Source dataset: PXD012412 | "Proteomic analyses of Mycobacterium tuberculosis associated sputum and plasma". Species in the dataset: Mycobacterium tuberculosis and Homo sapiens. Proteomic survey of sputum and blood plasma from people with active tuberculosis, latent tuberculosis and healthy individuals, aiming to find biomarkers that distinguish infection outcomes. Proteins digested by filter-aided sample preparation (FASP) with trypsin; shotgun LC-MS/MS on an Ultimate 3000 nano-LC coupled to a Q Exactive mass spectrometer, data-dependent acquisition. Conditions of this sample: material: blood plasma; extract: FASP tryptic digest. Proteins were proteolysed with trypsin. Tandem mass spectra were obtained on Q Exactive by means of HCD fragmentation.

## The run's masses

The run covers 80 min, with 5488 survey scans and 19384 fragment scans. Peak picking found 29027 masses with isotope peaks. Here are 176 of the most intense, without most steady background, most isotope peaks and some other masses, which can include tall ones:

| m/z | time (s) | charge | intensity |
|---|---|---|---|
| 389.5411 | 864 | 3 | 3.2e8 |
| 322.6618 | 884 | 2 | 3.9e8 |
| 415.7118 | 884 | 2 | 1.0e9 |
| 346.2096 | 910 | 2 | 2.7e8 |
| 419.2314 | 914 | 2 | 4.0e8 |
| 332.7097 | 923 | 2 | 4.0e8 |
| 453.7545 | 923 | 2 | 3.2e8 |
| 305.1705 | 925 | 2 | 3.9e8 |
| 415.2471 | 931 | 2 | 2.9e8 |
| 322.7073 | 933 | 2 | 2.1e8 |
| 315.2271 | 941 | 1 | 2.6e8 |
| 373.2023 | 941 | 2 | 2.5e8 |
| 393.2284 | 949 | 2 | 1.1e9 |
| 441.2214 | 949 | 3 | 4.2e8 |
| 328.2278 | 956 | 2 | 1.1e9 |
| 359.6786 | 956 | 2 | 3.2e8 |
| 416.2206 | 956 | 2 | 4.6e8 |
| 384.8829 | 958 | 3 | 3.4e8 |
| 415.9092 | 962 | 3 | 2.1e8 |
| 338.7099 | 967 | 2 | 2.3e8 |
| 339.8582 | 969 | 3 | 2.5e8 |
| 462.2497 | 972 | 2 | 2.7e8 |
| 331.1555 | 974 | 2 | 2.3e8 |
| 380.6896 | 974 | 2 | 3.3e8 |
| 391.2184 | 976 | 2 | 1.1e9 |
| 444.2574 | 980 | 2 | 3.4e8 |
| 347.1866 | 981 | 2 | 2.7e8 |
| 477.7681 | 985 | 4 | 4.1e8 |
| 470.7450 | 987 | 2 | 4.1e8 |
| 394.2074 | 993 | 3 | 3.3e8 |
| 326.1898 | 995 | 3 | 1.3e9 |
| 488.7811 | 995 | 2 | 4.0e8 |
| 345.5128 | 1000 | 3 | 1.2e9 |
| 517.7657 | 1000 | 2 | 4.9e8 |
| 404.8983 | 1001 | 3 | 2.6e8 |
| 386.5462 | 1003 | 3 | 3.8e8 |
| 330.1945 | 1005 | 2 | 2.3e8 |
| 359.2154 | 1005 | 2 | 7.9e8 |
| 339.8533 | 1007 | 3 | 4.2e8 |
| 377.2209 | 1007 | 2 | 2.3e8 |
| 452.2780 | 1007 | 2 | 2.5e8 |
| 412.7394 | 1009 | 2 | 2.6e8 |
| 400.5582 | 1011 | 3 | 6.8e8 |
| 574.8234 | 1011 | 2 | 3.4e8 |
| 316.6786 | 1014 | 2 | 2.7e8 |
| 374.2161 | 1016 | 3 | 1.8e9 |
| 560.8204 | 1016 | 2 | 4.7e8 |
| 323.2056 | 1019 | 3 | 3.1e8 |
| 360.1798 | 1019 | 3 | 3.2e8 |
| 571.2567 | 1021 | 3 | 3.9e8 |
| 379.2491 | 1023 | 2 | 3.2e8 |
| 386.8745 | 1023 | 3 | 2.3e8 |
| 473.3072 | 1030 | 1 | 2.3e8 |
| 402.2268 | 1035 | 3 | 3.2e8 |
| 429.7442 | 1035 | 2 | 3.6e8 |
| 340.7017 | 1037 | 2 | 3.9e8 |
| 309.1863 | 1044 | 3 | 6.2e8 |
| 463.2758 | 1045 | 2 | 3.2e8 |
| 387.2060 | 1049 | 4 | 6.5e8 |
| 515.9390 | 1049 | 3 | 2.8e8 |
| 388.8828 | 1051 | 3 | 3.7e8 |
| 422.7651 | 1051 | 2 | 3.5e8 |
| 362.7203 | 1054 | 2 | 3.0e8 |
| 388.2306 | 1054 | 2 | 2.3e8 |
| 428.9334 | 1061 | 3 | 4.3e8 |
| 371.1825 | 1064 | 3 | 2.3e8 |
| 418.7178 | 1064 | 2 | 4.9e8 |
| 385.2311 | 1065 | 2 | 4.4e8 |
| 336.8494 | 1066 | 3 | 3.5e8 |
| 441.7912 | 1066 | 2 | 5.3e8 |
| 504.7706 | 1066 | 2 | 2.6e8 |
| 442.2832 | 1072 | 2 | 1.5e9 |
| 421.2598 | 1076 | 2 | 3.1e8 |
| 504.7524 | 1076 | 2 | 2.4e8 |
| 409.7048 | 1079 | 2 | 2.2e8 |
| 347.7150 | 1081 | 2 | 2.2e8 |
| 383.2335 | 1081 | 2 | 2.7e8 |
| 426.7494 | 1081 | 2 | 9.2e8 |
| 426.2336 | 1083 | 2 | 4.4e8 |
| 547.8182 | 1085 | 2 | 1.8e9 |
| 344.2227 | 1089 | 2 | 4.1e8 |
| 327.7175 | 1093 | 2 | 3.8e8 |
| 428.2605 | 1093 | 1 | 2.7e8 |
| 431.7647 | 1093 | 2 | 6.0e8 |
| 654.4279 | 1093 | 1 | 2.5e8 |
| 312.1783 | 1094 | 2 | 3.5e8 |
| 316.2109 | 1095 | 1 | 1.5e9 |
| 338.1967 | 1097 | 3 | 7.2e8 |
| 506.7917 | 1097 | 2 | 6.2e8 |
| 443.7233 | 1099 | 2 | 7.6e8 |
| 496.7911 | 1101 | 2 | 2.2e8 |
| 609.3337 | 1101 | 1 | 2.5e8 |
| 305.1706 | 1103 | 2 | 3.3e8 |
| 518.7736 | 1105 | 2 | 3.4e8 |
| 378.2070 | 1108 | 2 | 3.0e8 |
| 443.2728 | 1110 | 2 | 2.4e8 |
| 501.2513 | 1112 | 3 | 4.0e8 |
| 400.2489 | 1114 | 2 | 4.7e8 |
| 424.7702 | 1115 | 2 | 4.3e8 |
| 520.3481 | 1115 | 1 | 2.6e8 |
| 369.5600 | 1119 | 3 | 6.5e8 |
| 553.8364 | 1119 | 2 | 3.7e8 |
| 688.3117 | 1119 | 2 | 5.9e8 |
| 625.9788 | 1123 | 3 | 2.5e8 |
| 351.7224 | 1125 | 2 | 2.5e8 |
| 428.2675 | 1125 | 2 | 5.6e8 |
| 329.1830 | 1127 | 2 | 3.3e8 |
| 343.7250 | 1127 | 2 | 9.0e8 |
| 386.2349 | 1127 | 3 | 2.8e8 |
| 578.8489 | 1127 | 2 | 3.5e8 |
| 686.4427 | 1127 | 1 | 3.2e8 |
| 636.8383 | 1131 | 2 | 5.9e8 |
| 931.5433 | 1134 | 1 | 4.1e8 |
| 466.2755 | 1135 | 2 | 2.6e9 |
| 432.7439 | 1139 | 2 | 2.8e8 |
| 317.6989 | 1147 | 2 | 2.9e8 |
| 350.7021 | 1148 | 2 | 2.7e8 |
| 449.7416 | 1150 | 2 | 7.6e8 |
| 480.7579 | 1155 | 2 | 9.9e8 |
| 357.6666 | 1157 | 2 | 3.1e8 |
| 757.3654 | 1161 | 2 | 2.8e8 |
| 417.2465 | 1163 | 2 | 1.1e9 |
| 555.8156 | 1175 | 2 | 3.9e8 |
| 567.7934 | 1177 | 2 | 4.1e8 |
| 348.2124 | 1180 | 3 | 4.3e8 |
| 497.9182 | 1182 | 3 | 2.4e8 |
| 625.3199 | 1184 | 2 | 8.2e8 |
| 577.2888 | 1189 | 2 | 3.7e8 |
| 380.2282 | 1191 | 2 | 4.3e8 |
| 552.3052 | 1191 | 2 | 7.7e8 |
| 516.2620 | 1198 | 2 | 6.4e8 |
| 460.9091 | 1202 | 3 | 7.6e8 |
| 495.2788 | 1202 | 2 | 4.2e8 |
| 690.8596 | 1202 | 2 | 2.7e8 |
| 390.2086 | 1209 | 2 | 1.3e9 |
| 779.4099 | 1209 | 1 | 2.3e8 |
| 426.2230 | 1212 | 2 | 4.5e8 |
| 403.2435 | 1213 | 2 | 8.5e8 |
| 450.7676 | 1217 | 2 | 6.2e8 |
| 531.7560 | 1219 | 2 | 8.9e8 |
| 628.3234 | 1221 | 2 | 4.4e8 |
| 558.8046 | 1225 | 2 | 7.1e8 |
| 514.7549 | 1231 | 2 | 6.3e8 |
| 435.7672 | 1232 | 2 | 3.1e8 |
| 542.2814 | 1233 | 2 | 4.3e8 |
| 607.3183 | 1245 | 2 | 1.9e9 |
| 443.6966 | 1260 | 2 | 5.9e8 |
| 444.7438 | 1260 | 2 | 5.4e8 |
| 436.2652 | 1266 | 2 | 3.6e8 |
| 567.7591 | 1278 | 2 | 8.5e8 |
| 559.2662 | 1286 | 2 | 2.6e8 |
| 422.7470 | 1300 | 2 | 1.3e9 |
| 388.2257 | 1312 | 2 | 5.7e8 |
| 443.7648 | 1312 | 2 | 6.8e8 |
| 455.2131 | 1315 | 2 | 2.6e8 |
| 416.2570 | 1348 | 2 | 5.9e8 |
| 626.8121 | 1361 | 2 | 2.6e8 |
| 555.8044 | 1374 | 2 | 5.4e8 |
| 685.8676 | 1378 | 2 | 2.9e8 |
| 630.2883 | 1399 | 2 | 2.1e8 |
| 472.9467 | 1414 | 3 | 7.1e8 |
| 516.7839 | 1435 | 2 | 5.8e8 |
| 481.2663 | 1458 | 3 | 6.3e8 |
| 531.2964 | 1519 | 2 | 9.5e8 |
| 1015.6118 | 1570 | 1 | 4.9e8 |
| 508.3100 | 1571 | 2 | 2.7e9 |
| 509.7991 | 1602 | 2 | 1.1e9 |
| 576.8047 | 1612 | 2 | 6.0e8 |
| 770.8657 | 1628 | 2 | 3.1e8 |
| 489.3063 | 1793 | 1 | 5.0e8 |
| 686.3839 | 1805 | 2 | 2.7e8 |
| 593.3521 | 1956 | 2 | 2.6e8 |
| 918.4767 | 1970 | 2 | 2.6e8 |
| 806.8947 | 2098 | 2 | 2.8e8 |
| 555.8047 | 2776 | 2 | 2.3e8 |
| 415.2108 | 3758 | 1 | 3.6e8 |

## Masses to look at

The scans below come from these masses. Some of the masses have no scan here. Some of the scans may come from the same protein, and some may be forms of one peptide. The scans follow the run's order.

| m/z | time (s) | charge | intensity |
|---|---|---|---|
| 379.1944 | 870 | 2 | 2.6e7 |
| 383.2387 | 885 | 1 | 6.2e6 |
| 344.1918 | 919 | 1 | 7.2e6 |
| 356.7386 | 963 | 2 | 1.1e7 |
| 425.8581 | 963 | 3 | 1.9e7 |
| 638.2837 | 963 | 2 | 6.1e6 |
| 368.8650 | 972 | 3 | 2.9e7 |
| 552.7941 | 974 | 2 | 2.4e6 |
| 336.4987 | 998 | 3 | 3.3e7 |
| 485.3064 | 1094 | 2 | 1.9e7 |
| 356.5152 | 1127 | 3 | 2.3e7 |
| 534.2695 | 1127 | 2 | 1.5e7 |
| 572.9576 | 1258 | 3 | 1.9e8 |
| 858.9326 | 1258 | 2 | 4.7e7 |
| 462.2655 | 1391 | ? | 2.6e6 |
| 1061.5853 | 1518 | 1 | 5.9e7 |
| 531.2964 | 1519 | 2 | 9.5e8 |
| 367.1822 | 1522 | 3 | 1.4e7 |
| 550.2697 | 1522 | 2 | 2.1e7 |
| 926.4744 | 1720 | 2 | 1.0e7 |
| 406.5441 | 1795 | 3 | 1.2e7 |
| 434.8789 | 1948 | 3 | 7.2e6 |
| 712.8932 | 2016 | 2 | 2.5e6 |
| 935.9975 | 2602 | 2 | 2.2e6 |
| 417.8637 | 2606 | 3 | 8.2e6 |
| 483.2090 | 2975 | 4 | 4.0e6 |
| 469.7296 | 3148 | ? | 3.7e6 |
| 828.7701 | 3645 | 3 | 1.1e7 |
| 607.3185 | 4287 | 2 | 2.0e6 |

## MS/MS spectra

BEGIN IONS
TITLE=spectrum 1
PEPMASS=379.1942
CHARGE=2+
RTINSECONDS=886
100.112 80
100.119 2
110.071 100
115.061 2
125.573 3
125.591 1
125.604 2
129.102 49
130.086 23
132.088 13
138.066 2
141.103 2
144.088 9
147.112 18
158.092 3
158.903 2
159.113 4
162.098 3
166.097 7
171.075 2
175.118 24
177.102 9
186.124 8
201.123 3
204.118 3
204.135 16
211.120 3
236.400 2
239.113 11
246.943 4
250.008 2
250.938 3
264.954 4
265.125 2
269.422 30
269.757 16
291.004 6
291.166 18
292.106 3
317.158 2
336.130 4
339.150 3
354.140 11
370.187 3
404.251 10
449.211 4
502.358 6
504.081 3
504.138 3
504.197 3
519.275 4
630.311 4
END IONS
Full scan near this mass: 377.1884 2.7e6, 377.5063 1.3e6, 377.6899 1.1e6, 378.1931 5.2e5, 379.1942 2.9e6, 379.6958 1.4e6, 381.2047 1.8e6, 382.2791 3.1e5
Assigned peaks: 147.112 -> y1 | 204.135 -> y2 | 291.166 -> y3 | 404.251 -> y4 | 519.275 -> y5 | 239.113 -> b2 | 354.140 -> b3 | 129.102 -> y1-H2O | 130.086 -> y1-NH3 | 186.124 -> y2-H2O | 336.130 -> b3-H2O | 449.211 -> b4-H2O | 211.120 -> a2 | 370.187 -> precursor-H2O²⁺ | 201.123 -> internal LS | 110.071 -> H immonium
Proposed sequence: HTDLSGK (0.99)

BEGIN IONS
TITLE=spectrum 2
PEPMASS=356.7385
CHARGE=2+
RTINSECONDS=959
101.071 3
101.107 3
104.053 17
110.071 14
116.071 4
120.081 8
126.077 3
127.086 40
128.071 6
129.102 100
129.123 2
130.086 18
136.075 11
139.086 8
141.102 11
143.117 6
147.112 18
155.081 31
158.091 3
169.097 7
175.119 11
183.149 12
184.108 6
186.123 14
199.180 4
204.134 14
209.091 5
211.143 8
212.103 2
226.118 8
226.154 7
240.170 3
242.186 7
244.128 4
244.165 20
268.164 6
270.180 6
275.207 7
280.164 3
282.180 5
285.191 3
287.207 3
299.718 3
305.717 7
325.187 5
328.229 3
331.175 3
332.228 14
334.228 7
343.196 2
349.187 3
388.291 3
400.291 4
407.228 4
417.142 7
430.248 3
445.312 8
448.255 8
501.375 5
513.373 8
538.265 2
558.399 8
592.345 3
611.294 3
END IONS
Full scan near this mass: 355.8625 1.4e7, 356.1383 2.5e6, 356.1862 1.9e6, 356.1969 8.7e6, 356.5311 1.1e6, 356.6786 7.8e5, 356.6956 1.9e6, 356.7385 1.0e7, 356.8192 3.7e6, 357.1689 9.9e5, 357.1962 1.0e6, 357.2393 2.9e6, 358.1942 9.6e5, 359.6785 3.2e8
Assigned peaks: no ion series assigned
Proposed sequence: no peptide assigned

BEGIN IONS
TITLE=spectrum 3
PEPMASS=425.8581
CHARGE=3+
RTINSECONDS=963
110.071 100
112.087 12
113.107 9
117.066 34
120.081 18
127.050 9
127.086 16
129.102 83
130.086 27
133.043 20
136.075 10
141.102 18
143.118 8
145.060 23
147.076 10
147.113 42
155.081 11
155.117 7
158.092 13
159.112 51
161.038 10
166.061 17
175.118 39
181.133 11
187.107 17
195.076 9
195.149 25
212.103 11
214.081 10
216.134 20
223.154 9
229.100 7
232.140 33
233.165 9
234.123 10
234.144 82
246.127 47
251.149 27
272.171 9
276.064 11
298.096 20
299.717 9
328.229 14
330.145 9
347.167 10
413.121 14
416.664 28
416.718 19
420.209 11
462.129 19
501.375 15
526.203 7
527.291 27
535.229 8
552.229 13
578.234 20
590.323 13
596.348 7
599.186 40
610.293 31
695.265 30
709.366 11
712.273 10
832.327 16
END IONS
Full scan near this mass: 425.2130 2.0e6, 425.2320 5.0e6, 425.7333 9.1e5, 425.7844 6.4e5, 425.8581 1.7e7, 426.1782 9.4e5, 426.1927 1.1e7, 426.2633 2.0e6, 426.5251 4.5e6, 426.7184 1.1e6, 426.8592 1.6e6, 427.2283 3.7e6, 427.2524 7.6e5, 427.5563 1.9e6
Assigned peaks: 147.113 -> y1 | 234.144 -> y2 | 420.209 -> y4 | 695.265 -> y6 | 832.327 -> y7 | 416.664 -> y7²⁺ | 145.060 -> b2 | 129.102 -> y1-H2O | 130.086 -> y1-NH3 | 216.134 -> y2-H2O | 127.050 -> b2-H2O | 214.081 -> b3-H2O | 117.066 -> a2 | 413.121 -> internal HC[+57.0215]D | 462.129 -> internal C[+57.0215]DAD | 526.203 -> internal IHC[+57.0215]D | 110.071 -> H immonium | 133.043 -> C(cam) immonium
Proposed sequence: GSSVIHC[+57.0215]DADSK (0.99)

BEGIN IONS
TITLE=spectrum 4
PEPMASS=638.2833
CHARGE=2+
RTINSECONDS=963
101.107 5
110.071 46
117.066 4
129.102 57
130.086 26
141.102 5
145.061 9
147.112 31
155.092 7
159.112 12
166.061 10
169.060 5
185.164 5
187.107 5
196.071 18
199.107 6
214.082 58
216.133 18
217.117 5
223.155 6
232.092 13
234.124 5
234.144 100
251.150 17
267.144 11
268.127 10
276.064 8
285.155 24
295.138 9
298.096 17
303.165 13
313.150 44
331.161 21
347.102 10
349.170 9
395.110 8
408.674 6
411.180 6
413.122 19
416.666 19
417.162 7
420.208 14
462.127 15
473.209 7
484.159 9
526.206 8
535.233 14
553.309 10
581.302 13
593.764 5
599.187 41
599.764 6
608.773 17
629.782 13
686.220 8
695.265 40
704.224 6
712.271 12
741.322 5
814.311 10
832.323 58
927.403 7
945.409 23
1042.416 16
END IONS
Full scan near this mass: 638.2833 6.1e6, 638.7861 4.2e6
The same neutral mass as scan 3, in a different charge state and at about the same time. Recurring here: that scan's b2, y1, y2, y4, y6, y7 and y7²⁺.
Assigned peaks: 147.112 -> y1 | 234.144 -> y2 | 349.170 -> y3 | 420.208 -> y4 | 535.233 -> y5 | 695.265 -> y6 | 832.323 -> y7 | 416.666 -> y7²⁺ | 945.409 -> y8 | 473.209 -> y8²⁺ | 145.061 -> b2 | 232.092 -> b3 | 331.161 -> b4 | 581.302 -> b6 | 927.403 -> b9 | 1042.416 -> b10 | 129.102 -> y1-H2O | 130.086 -> y1-NH3 | 216.133 -> y2-H2O | 217.117 -> y2-NH3 | 814.311 -> y7-H2O | 214.082 -> b3-H2O | 313.150 -> b4-H2O | 117.066 -> a2 | 303.165 -> a4 | 553.309 -> a6 | 159.112 -> internal SV-CO | 187.107 -> internal SV | 223.155 -> internal IH-CO | 251.150 -> internal IH | 276.064 -> internal C[+57.0215]D | 298.096 -> internal HC[+57.0215] | 347.102 -> internal C[+57.0215]DA | 411.180 -> internal IHC[+57.0215] | 413.122 -> internal HC[+57.0215]D | 462.127 -> internal C[+57.0215]DAD | 484.159 -> internal HC[+57.0215]DA | 526.206 -> internal IHC[+57.0215]D | 101.107 -> K immonium | 110.071 -> H immonium
Proposed sequence: GSSVIHC[+57.0215]DADSK (0.99)

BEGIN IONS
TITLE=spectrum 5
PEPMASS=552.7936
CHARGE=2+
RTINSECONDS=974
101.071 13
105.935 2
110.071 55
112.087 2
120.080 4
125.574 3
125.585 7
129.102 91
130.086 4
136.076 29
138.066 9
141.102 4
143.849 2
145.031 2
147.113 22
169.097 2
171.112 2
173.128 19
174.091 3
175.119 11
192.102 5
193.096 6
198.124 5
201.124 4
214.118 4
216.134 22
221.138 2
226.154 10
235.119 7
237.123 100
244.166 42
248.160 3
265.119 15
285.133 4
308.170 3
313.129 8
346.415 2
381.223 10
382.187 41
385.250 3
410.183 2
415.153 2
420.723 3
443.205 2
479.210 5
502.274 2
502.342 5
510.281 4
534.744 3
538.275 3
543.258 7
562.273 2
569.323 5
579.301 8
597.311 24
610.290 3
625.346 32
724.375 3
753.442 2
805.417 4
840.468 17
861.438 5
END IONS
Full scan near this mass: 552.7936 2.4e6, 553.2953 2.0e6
Assigned peaks: 147.113 -> y1 | 244.166 -> y2 | 381.223 -> y3 | 625.346 -> y5 | 753.442 -> y6 | 840.468 -> y7 | 502.274 -> y8²⁺ | 265.119 -> b2 | 724.375 -> b6 | 861.438 -> b7 | 129.102 -> y1-H2O | 130.086 -> y1-NH3 | 226.154 -> y2-H2O | 510.281 -> y4-H2O | 237.123 -> a2 | 198.124 -> internal SK-H2O | 216.134 -> internal SK | 235.119 -> internal HP | 285.133 -> internal FH | 382.187 -> internal PFH | 110.071 -> H immonium | 120.080 -> F immonium | 136.076 -> Y immonium
Proposed sequence: TYSKPFHPK (0.99)

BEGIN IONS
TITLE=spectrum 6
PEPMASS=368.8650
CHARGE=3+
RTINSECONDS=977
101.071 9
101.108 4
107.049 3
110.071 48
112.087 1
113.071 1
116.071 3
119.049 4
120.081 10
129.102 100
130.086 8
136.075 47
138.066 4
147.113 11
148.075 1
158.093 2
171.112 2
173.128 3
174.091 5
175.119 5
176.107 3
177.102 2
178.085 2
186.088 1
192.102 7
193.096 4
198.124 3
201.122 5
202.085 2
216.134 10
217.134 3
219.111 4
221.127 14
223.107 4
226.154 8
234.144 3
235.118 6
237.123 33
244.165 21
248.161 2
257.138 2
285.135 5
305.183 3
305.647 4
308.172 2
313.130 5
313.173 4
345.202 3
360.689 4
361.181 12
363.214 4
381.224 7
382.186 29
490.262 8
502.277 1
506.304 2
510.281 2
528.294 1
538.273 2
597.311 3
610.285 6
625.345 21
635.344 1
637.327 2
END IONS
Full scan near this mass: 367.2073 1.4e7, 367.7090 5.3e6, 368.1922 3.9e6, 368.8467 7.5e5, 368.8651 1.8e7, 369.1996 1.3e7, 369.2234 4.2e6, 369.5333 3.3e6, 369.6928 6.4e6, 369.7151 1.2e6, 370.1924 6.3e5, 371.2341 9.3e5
The same neutral mass as scan 5, in a different charge state and at about the same time. Shared peaks include that scan's y1, y2, y3 and y5.
Assigned peaks: 147.113 -> y1 | 244.165 -> y2 | 381.224 -> y3 | 528.294 -> y4 | 625.345 -> y5 | 313.173 -> y5²⁺ | 129.102 -> y1-H2O | 130.086 -> y1-NH3 | 226.154 -> y2-H2O | 363.214 -> y3-H2O | 510.281 -> y4-H2O | 237.123 -> a2 | 382.186 -> internal PFH | 101.108 -> K immonium | 110.071 -> H immonium | 120.081 -> F immonium | 136.075 -> Y immonium
Proposed sequence: TYSKPFHPK (0.99)

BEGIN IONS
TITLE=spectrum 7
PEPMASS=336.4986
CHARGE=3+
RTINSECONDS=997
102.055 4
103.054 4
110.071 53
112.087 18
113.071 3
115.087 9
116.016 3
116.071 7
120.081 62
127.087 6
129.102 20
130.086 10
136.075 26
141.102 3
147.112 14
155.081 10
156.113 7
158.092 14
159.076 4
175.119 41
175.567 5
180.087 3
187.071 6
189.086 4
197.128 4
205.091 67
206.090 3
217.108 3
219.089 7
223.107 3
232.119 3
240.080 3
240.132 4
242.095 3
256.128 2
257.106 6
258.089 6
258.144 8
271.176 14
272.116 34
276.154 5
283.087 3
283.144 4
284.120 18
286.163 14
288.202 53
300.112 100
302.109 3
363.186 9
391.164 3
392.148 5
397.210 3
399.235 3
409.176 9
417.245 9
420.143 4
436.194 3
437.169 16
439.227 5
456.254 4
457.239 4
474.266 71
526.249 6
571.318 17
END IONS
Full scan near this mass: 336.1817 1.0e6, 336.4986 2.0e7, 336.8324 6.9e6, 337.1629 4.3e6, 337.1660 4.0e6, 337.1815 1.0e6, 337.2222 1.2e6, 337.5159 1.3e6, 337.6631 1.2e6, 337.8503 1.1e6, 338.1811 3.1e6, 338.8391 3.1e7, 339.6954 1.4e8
Assigned peaks: 175.119 -> y1 | 288.202 -> y2 | 417.245 -> y3 | 474.266 -> y4 | 571.318 -> y5 | 286.163 -> y5²⁺ | 300.112 -> b2 | 437.169 -> b3 | 219.089 -> b3²⁺ | 158.092 -> y1-NH3 | 271.176 -> y2-NH3 | 399.235 -> y3-H2O | 456.254 -> y4-H2O | 457.239 -> y4-NH3 | 283.087 -> b2-NH3 | 420.143 -> b3-NH3 | 116.016 -> a1 | 272.116 -> a2 | 409.176 -> a3 | 127.087 -> internal PG-CO | 155.081 -> internal PG | 159.076 -> internal GE-CO | 187.071 -> internal GE | 397.210 -> internal PGEL | 102.055 -> E immonium | 110.071 -> H immonium | 112.087 -> R-NH3 immonium
Proposed sequence: C[+39.9949]RHPGELR (0.75)

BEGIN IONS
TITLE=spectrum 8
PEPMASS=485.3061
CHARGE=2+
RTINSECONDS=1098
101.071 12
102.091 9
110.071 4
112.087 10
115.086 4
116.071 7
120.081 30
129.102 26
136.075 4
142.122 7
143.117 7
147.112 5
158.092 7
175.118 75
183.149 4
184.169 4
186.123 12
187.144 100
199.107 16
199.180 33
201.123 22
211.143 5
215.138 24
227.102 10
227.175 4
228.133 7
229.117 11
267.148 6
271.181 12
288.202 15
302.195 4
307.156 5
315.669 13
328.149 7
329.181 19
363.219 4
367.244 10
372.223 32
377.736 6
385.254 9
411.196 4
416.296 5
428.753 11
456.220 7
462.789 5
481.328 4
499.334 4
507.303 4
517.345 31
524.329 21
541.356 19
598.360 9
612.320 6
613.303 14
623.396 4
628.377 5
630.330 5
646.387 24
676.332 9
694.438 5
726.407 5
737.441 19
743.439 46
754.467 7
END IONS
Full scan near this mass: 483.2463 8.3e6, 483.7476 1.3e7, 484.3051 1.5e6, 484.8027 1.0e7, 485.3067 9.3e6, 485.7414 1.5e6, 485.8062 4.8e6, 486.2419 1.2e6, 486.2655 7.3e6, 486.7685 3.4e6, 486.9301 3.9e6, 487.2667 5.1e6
Assigned peaks: 175.118 -> y1 | 416.296 -> y3 | 517.345 -> y4 | 646.387 -> y5 | 743.439 -> y6 | 372.223 -> y6²⁺ | 227.175 -> b2 | 158.092 -> y1-NH3 | 499.334 -> y4-H2O | 628.377 -> y5-H2O | 726.407 -> y6-NH3 | 363.219 -> y6-H2O²⁺ | 199.180 -> a2 | 328.149 -> internal PET | 112.087 -> R-NH3 immonium
Proposed sequence: LLPETLKR (0.99)

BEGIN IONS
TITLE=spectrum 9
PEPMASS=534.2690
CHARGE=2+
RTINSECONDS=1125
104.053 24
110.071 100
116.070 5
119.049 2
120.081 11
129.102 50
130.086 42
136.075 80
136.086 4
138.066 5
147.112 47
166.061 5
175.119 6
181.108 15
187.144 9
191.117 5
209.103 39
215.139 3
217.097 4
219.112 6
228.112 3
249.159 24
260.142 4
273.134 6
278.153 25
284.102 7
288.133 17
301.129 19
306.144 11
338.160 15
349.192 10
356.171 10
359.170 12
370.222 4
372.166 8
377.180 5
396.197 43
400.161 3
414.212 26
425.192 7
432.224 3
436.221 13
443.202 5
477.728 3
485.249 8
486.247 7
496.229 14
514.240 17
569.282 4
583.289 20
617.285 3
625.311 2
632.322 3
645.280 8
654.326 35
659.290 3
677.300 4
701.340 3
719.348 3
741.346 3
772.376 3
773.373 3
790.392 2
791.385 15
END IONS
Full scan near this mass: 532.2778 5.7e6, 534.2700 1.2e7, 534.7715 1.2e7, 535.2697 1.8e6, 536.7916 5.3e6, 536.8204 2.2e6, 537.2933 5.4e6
Assigned peaks: 147.112 -> y1 | 278.153 -> y2 | 349.192 -> y3 | 436.221 -> y4 | 583.289 -> y5 | 654.326 -> y6 | 791.385 -> y7 | 396.197 -> y7²⁺ | 477.728 -> y8²⁺ | 414.212 -> b3 | 485.249 -> b4 | 632.322 -> b5 | 719.348 -> b6 | 790.392 -> b7 | 129.102 -> y1-H2O | 130.086 -> y1-NH3 | 260.142 -> y2-H2O | 773.373 -> y7-H2O | 701.340 -> b6-H2O | 772.376 -> b7-H2O | 249.159 -> a2 | 181.108 -> internal HA-CO | 191.117 -> internal AF-CO | 209.103 -> internal HA | 219.112 -> internal AF | 273.134 -> internal YH-CO | 288.133 -> internal AFS-H2O | 301.129 -> internal YH | 306.144 -> internal AFS | 356.171 -> internal HAF | 372.166 -> internal YHA | 377.180 -> internal AFSA | 443.202 -> internal HAFS | 104.053 -> M immonium | 110.071 -> H immonium | 120.081 -> F immonium | 136.075 -> Y immonium
Proposed sequence: LYHAFSAMK (0.99)

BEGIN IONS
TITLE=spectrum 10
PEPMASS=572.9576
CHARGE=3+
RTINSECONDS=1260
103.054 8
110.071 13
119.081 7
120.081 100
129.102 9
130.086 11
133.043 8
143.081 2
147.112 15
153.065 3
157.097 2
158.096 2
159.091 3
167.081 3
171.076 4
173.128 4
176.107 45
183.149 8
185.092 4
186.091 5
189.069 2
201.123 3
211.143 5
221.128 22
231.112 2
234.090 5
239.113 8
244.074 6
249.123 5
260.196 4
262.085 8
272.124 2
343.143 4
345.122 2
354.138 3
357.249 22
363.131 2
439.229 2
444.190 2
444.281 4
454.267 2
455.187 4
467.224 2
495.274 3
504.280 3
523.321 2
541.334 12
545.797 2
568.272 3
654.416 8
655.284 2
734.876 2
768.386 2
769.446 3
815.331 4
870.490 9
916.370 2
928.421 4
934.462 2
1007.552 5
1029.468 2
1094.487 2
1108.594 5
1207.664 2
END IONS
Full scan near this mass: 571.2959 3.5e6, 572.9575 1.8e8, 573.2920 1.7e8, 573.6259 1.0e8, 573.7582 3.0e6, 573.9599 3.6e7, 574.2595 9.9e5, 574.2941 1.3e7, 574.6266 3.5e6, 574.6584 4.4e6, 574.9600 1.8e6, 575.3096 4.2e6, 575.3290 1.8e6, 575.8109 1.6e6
Assigned peaks: 147.112 -> y1 | 260.196 -> y2 | 357.249 -> y3 | 444.281 -> y4 | 541.334 -> y5 | 654.416 -> y6 | 769.446 -> y7 | 870.490 -> y8 | 1007.552 -> y9 | 504.280 -> y9²⁺ | 1108.594 -> y10 | 1207.664 -> y11 | 734.876 -> y13²⁺ | 249.123 -> b2 | 129.102 -> y1-H2O | 130.086 -> y1-NH3 | 523.321 -> y5-H2O | 495.274 -> y9-H2O²⁺ | 545.797 -> y10-H2O²⁺ | 231.112 -> b2-H2O | 221.128 -> a2 | 157.097 -> internal PS-CO | 167.081 -> internal PS-H2O | 173.128 -> internal TV-CO | 183.149 -> internal LP-CO | 185.092 -> internal PS | 201.123 -> internal TV | 211.143 -> internal LP | 234.090 -> internal TC[+57.0215]-CO | 239.113 -> internal TH | 244.074 -> internal TC[+57.0215]-H2O | 262.085 -> internal TC[+57.0215] | 345.122 -> internal TC[+57.0215]T-H2O | 354.138 -> internal HTD | 363.131 -> internal TC[+57.0215]T | 439.229 -> internal TVTH | 455.187 -> internal THTD | 467.224 -> internal HTDL | 110.071 -> H immonium | 120.081 -> F immonium | 133.043 -> C(cam) immonium
Proposed sequence: FTC[+57.0215]TVTHTDLPSPLK (0.99)

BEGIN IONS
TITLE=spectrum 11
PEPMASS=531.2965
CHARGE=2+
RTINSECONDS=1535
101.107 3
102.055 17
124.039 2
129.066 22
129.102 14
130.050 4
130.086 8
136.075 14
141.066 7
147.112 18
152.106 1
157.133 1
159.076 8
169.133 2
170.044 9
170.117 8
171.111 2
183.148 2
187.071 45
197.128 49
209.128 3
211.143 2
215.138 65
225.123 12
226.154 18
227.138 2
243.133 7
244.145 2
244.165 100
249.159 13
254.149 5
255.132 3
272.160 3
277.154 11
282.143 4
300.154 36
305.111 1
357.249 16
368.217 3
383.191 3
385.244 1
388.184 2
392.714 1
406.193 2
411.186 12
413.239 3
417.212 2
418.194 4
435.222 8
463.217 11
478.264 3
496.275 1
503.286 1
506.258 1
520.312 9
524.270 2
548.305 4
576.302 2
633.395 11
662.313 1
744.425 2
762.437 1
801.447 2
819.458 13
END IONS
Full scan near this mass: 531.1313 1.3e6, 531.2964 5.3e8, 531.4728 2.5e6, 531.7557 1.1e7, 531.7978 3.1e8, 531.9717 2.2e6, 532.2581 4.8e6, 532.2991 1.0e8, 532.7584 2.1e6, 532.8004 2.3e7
Assigned peaks: 147.112 -> y1 | 244.165 -> y2 | 357.249 -> y3 | 520.312 -> y4 | 633.395 -> y5 | 762.437 -> y6 | 819.458 -> y7 | 243.133 -> b2 | 300.154 -> b3 | 129.102 -> y1-H2O | 130.086 -> y1-NH3 | 226.154 -> y2-H2O | 227.138 -> y2-NH3 | 503.286 -> y4-NH3 | 744.425 -> y6-H2O | 801.447 -> y7-H2O | 225.123 -> b2-H2O | 282.143 -> b3-H2O | 411.186 -> b4-H2O | 524.270 -> b5-H2O | 102.055 -> a1 | 215.138 -> a2 | 272.160 -> a3 | 159.076 -> internal GE-CO | 171.111 -> internal IG | 183.148 -> internal LP-CO | 187.071 -> internal GE | 211.143 -> internal LP | 249.159 -> internal LY-CO | 277.154 -> internal LY | 388.184 -> internal ELY-H2O | 406.193 -> internal ELY | 413.239 -> internal IGEL | 463.217 -> internal GELY | 101.107 -> K immonium | 136.075 -> Y immonium
Proposed sequence: EIGELYLPK (0.99)

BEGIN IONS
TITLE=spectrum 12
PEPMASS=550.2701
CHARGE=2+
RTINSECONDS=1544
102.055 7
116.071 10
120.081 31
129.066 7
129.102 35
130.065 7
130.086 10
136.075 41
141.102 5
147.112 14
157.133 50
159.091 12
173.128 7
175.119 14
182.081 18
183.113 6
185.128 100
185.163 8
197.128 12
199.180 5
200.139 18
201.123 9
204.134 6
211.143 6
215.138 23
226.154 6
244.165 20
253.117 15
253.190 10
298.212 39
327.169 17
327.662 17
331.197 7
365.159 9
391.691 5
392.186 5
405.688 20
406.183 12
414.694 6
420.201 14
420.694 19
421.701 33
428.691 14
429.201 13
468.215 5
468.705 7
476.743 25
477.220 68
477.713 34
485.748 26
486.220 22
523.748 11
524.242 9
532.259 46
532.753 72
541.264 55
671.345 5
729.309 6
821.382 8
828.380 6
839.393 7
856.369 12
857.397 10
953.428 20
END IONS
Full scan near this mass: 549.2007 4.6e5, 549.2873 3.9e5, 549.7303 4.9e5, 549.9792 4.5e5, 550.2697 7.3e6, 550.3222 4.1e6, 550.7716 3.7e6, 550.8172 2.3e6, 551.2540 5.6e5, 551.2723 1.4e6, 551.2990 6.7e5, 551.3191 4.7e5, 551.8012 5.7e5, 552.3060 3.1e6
Relative to scan 11, the neutral mass is about 37.95 Da heavier. Recurring here: that scan's y1 and y2. Moved by the same mass: scan 11's y7 to 857.397.
Assigned peaks: 147.112 -> y1 | 244.165 -> y2 | 857.397 -> y7 | 429.201 -> y7²⁺ | 485.748 -> y8²⁺ | 856.369 -> b7 | 953.428 -> b8 | 129.102 -> y1-H2O | 130.086 -> y1-NH3 | 226.154 -> y2-H2O | 391.691 -> y6-H2O²⁺ | 392.186 -> y6-NH3²⁺ | 839.393 -> y7-H2O | 420.201 -> y7-H2O²⁺ | 420.694 -> y7-NH3²⁺ | 476.743 -> y8-H2O²⁺ | 102.055 -> a1 | 215.138 -> a2 | 828.380 -> a7 | 541.264 -> precursor-H2O²⁺ | 136.075 -> Y immonium
Proposed sequence: EIGELYLPK with a calcium ion in place of two protons (+37.947 Da) (unlocalised) (0.90)

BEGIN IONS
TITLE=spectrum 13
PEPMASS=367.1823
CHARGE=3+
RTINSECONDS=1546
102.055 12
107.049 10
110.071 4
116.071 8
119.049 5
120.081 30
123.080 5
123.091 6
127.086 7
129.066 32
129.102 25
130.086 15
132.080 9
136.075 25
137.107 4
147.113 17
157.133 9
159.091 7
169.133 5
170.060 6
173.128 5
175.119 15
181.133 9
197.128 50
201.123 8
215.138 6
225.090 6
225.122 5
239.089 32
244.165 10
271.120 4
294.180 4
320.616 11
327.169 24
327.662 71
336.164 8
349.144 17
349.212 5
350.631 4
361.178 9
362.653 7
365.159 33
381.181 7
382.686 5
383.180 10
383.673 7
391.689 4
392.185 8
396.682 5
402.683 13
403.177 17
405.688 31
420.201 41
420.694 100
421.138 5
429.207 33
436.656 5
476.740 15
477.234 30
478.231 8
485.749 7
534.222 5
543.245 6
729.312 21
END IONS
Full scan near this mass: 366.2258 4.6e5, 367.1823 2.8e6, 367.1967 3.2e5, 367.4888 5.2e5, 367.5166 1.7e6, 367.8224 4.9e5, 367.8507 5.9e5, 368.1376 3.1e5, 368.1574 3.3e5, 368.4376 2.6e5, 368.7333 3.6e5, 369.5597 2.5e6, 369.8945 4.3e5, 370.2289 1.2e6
The same neutral mass as scan 12, at another charge and at about the same time. The peaks in common include scan 12's y1, y2, y7²⁺ and y8²⁺.
Assigned peaks: 147.113 -> y1 | 244.165 -> y2 | 429.207 -> y7²⁺ | 485.749 -> y8²⁺ | 129.102 -> y1-H2O | 130.086 -> y1-NH3 | 391.689 -> y6-H2O²⁺ | 392.185 -> y6-NH3²⁺ | 420.201 -> y7-H2O²⁺ | 420.694 -> y7-NH3²⁺ | 476.740 -> y8-H2O²⁺ | 477.234 -> y8-NH3²⁺ | 225.122 -> b2-H2O | 102.055 -> a1 | 215.138 -> a2 | 361.178 -> precursor-H2O³⁺ | 136.075 -> Y immonium
Proposed sequence: EIGELYLPK with a calcium ion in place of two protons (+37.947 Da) (unlocalised) (0.90)

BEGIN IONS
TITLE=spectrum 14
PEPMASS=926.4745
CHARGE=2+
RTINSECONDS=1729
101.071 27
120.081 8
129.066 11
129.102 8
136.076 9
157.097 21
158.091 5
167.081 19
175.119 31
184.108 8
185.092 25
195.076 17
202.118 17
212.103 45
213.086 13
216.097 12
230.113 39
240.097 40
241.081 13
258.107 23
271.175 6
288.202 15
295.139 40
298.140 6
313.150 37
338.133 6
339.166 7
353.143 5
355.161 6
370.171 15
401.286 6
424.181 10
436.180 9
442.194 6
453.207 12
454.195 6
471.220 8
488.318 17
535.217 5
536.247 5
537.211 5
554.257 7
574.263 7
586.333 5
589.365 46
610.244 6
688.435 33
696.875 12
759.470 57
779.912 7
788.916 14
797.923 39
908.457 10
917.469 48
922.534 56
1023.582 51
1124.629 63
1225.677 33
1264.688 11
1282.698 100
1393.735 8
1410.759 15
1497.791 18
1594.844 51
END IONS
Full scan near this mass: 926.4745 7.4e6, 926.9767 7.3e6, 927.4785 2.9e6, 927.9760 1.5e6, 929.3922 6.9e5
Assigned peaks: 175.119 -> y1 | 288.202 -> y2 | 401.286 -> y3 | 488.318 -> y4 | 589.365 -> y5 | 688.435 -> y6 | 759.470 -> y7 | 922.534 -> y8 | 1023.582 -> y9 | 1124.629 -> y10 | 1225.677 -> y11 | 1282.698 -> y12 | 1410.759 -> y13 | 1497.791 -> y14 | 1594.844 -> y15 | 797.923 -> y15²⁺ | 258.107 -> b2 | 355.161 -> b3 | 442.194 -> b4 | 158.091 -> y1-NH3 | 271.175 -> y2-NH3 | 1264.688 -> y12-H2O | 1393.735 -> y13-NH3 | 696.875 -> y13-H2O²⁺ | 788.916 -> y15-H2O²⁺ | 240.097 -> b2-H2O | 241.081 -> b2-NH3 | 338.133 -> b3-NH3 | 424.181 -> b4-H2O | 610.244 -> b6-NH3 | 101.071 -> a1 | 230.113 -> a2 | 917.469 -> precursor-H2O²⁺ | 157.097 -> internal PS-CO | 167.081 -> internal PS-H2O | 185.092 -> internal PS | 216.097 -> internal SQ | 295.139 -> internal PSQ-H2O | 313.150 -> internal PSQ | 370.171 -> internal PSQG | 471.220 -> internal PSQGT | 136.076 -> Y immonium
Proposed sequence: QEPSQGTTTYAVTSILR (0.99)

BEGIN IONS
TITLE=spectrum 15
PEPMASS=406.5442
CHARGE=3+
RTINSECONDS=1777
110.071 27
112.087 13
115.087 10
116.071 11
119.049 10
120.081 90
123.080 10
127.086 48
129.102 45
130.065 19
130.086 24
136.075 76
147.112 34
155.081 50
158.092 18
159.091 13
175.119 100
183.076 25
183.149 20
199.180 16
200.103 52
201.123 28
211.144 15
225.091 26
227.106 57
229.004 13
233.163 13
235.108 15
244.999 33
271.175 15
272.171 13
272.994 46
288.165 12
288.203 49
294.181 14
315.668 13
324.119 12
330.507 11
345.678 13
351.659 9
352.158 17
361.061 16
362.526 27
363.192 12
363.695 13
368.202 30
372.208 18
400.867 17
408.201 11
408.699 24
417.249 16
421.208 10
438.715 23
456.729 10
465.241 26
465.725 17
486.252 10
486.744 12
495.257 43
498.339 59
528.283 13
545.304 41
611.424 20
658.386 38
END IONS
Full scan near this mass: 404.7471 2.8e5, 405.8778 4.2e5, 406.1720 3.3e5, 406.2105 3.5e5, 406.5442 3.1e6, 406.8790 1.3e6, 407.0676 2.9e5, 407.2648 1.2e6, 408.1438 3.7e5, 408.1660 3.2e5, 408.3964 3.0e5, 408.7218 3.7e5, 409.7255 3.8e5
Assigned peaks: 175.119 -> y1 | 288.203 -> y2 | 438.715 -> y7²⁺ | 495.257 -> y8²⁺ | 330.507 -> y8³⁺ | 368.202 -> y9³⁺ | 158.092 -> y1-NH3 | 271.175 -> y2-NH3 | 486.252 -> y8-H2O²⁺ | 486.744 -> y8-NH3²⁺ | 201.123 -> a2 | 400.867 -> precursor-NH3³⁺ | 112.087 -> R-NH3 immonium
Proposed sequence: DLLLPQPDLR and a calcium ion in place of two protons (+37.947 Da), position not fixed by the fragments (0.40)

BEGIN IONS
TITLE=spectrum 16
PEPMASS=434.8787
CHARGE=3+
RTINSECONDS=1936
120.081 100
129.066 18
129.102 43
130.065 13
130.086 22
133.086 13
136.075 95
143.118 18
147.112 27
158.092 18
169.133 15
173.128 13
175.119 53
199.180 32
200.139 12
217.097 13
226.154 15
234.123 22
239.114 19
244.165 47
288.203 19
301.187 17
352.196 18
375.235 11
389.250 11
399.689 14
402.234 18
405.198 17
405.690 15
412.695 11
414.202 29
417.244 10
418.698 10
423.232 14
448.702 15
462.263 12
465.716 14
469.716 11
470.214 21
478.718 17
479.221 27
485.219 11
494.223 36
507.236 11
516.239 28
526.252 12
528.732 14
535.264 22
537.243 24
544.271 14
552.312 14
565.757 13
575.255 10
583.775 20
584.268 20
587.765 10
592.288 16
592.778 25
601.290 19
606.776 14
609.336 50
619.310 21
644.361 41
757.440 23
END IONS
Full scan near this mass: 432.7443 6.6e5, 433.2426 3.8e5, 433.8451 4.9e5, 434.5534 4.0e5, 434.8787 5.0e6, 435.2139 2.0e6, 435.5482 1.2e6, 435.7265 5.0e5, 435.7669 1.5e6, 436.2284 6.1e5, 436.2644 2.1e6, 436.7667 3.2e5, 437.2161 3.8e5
Assigned peaks: no ion series assigned
Proposed sequence: no reliable match

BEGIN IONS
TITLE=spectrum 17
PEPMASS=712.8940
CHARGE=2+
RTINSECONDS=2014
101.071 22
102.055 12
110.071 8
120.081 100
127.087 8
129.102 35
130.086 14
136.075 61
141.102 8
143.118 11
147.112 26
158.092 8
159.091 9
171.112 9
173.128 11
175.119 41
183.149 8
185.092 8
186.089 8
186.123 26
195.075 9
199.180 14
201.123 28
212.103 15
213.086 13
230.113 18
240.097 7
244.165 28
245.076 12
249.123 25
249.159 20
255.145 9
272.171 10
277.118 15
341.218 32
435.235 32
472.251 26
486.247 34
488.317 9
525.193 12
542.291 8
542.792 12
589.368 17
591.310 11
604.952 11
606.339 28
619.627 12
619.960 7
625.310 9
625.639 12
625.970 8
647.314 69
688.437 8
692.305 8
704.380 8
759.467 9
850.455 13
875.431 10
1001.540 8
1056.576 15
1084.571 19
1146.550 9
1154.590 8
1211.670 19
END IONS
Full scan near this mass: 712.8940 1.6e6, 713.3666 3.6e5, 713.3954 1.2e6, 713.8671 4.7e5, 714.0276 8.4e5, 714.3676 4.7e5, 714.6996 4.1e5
Assigned peaks: 147.112 -> y1 | 244.165 -> y2 | 341.218 -> y3 | 1001.540 -> y9 | 1211.670 -> y11 | 606.339 -> y11²⁺ | 1084.571 -> b10 | 129.102 -> y1-H2O | 130.086 -> y1-NH3 | 186.123 -> a2 | 1056.576 -> a10 | 704.380 -> precursor-NH3²⁺
Proposed sequence: NVPLPVIAELPPK with a calcium ion in place of two protons (+37.947 Da) (unlocalised) (0.40)

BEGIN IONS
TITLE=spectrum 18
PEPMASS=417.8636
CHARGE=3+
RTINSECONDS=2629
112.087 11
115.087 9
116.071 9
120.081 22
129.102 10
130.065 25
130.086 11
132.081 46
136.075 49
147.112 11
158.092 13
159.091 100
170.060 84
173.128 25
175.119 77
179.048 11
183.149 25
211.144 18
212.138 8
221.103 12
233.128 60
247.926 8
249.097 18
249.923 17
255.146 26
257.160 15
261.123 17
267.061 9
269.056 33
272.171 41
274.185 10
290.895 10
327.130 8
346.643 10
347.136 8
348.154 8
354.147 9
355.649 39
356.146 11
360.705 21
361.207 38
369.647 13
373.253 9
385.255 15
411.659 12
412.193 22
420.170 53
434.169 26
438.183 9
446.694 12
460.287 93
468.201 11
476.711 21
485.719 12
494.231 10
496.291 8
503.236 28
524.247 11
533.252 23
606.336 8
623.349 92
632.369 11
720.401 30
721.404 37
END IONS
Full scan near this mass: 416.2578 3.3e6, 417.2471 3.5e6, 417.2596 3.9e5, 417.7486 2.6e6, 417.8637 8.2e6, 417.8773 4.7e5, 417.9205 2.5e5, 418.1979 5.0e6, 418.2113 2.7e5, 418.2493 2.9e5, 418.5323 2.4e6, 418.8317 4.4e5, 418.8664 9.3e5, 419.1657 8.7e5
Assigned peaks: 175.119 -> y1 | 272.171 -> y2 | 385.255 -> y3 | 476.711 -> y8²⁺ | 533.252 -> y9²⁺ | 158.092 -> y1-NH3 | 255.146 -> y2-NH3 | 468.201 -> y8-NH3²⁺ | 524.247 -> y9-H2O²⁺ | 112.087 -> R-NH3 immonium | 159.091 -> W immonium
Proposed sequence: WLQGSQELPR + a calcium ion in place of two protons (+37.947 Da) (site open) (0.90)

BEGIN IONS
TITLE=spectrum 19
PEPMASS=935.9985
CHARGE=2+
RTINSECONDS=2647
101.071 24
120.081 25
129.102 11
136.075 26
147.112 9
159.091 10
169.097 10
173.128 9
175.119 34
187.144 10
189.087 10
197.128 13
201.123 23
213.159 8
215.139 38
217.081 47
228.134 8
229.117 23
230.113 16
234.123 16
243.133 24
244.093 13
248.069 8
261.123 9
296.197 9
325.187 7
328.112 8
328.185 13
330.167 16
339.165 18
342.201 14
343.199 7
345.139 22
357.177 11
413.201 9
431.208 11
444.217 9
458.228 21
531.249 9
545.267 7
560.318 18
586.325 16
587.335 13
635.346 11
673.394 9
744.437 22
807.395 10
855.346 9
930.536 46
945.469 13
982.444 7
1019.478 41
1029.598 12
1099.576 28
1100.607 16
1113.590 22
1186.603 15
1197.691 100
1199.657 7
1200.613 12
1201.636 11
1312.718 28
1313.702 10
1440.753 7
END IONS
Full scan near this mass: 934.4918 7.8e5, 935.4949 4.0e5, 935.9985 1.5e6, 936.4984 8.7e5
Assigned peaks: 175.119 -> y1 | 560.318 -> y5 | 673.394 -> y6 | 744.437 -> y7 | 930.536 -> y9 | 1029.598 -> y10 | 1197.691 -> y12 | 1312.718 -> y13 | 1440.753 -> y14 | 217.081 -> b2 | 330.167 -> b3 | 431.208 -> b4 | 413.201 -> b4-H2O | 189.087 -> a2 | 325.187 -> internal LTQ-H2O | 343.199 -> internal LTQ | 345.139 -> internal TQD | 101.071 -> Q immonium
Proposed sequence: SELTQDPAVSVALGQTVR (0.99)

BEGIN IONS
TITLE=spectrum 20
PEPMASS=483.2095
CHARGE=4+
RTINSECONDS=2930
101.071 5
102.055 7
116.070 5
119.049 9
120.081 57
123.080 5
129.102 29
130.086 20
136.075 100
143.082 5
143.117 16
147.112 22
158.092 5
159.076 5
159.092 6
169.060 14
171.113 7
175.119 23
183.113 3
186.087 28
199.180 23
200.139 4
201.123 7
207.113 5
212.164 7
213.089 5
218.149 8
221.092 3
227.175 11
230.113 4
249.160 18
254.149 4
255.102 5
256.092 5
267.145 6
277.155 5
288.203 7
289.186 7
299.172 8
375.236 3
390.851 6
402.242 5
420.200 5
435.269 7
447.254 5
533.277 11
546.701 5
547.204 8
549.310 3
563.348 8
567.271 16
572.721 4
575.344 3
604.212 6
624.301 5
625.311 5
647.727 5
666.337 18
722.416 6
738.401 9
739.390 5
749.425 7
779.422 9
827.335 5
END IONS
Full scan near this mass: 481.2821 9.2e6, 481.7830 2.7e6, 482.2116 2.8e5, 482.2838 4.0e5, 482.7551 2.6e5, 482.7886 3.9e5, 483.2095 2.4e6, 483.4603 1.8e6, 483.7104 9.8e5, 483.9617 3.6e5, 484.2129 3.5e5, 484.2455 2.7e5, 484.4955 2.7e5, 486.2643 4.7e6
Assigned peaks: 147.112 -> y1 | 218.149 -> y2 | 289.186 -> y3 | 447.254 -> y5 | 827.335 -> y16²⁺ | 277.155 -> b2 | 129.102 -> y1-H2O | 130.086 -> y1-NH3 | 200.139 -> y2-H2O | 201.123 -> y2-NH3 | 249.160 -> a2 | 230.113 -> internal SAA | 101.071 -> Q immonium | 102.055 -> E immonium | 120.081 -> F immonium | 136.075 -> Y immonium
Proposed sequence: LYGSEAFATDFQDSAAAK with a calcium ion in place of two protons (+37.947 Da); the site is not settled (0.40)

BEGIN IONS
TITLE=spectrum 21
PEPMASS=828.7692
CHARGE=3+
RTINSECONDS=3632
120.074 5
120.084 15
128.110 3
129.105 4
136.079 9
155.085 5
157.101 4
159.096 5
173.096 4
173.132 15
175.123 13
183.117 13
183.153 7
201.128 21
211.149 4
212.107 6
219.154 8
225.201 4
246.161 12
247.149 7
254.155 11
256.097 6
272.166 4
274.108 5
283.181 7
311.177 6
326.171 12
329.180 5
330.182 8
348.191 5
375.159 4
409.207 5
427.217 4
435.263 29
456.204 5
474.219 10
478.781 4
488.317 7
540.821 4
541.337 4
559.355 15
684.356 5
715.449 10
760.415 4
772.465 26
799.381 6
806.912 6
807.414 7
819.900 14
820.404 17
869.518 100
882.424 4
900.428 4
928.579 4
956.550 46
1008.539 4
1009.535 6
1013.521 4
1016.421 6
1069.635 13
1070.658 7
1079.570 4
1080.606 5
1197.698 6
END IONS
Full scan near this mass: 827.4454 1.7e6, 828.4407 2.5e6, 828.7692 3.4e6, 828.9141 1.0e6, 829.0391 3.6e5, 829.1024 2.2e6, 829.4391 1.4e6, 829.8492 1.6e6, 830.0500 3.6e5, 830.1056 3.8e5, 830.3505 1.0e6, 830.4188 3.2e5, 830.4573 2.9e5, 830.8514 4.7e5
Assigned peaks: no ion series assigned
Proposed sequence: unknown
Several fragments fit a peptide of similar m/z: VTASDPLDTLGSEGALSPGGVASLLR/3 at m/z 828.44, with 474.219 -> b5 | 488.317 -> y4 | 559.355 -> y5 | 684.356 -> b7 | 715.449 -> y7 | 772.465 -> y8 | 799.381 -> b8 | 869.518 -> y9 | 900.428 -> b9 | 956.550 -> y10 | 1013.521 -> b10 | 1069.635 -> y11 | 1197.698 -> y13

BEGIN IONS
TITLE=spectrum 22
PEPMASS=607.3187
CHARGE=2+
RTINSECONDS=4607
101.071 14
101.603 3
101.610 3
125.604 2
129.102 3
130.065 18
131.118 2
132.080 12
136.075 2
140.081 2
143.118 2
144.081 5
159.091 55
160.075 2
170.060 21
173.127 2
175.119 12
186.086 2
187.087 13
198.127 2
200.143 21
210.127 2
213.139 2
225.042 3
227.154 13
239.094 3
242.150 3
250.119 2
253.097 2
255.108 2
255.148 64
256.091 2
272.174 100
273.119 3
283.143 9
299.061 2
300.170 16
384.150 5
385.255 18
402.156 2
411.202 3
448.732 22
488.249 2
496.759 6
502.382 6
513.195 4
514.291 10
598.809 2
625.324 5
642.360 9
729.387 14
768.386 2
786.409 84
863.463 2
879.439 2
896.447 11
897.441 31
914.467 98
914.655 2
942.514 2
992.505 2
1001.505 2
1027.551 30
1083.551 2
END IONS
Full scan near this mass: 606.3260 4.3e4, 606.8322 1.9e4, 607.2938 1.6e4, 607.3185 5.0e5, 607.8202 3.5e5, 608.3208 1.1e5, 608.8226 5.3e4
Against scan 18, this peptide measures about 37.95 Da lighter. Shared peaks include that scan's y1, y2 and y3.
Assigned peaks: 175.119 -> y1 | 272.174 -> y2 | 385.255 -> y3 | 642.360 -> y5 | 729.387 -> y6 | 786.409 -> y7 | 914.467 -> y8 | 1027.551 -> y9 | 300.170 -> b2 | 255.148 -> y2-NH3 | 625.324 -> y5-NH3 | 897.441 -> y8-NH3 | 448.732 -> y8-H2O²⁺ | 411.202 -> b3-NH3 | 598.809 -> precursor-NH3²⁺ | 186.086 -> internal QG | 242.150 -> internal LQ | 255.108 -> internal QGS-H2O | 273.119 -> internal QGS | 101.071 -> Q immonium | 159.091 -> W immonium
Proposed sequence: WLQGSQELPR (0.99)

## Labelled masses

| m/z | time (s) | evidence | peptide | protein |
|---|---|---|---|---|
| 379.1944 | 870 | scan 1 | HTDLSGK | APCS |
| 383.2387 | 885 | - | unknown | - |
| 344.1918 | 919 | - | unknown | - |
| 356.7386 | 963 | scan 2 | unknown | - |
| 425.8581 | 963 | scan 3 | GSSVIHC[+57.0215]DADSK | C4BPA |
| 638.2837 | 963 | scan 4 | GSSVIHC[+57.0215]DADSK | C4BPA |
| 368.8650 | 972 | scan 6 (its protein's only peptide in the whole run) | TYSKPFHPK | CXCL8 (rests on one peptide) |
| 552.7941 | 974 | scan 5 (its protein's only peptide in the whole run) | TYSKPFHPK | CXCL8 (rests on one peptide) |
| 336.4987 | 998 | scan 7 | C[+39.9949]RHPGELR (uncertain) | C4BPA, if the peptide is right |
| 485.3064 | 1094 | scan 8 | LLPETLKR | SERPINA3 |
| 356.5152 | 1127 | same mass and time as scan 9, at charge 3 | LYHAFSAMK | SERPING1 |
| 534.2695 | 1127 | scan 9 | LYHAFSAMK | SERPING1 |
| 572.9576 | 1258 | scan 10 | FTC[+57.0215]TVTHTDLPSPLK | IGHM (or a close relative) |
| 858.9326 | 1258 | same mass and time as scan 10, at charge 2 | FTC[+57.0215]TVTHTDLPSPLK | IGHM (or a close relative) |
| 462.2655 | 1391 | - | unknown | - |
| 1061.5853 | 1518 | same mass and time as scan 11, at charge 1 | EIGELYLPK | SERPINA3 |
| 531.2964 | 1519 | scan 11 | EIGELYLPK | SERPINA3 |
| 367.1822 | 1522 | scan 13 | EIGELYLPK with a calcium ion in place of two protons (+37.947 Da) (unlocalised) | SERPINA3 |
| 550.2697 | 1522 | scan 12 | EIGELYLPK + a calcium ion in place of two protons (+37.947 Da) (site open) | SERPINA3 |
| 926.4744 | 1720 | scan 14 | QEPSQGTTTYAVTSILR | Immunoglobulin alpha-2 heavy chain (P0DOX2) (or a close relative) |
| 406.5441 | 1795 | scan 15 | DLLLPQPDLR, carrying a calcium ion in place of two protons (+37.947 Da) at an undetermined site (only a guess) | LRG1, if the peptide is right |
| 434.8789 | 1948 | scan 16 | unknown | - |
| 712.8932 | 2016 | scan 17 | NVPLPVIAELPPK, carrying a calcium ion in place of two protons (+37.947 Da) at an undetermined site (only a guess) | IGHM (or a close relative), if the peptide is right |
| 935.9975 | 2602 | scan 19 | SELTQDPAVSVALGQTVR | IGLV3-19 |
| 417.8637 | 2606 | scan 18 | WLQGSQELPR with a calcium ion in place of two protons (+37.947 Da) (unlocalised) | Immunoglobulin alpha-2 heavy chain (P0DOX2) (or a close relative) |
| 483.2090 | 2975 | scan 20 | LYGSEAFATDFQDSAAAK + a calcium ion in place of two protons (+37.947 Da) (site open) (only a guess) | SERPINA3, if the peptide is right |
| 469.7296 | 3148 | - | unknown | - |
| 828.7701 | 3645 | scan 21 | unknown | - |
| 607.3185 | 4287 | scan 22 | WLQGSQELPR | Immunoglobulin alpha-2 heavy chain (P0DOX2) (or a close relative) |

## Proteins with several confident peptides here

- Scans 8, 11, 12 and 13: 2 peptides of Alpha-1-antichymotrypsin (SERPINA3, P01011). These scans cover residues 291-298 and 307-315 of its 423 residues. Scan 20 may belong here too.
- Scans 14, 18 and 22: 2 peptides of Immunoglobulin alpha-2 heavy chain (P0DOX2). These scans cover residues 366-375 and 385-401 of its 455 residues. Each could also come from a close relative.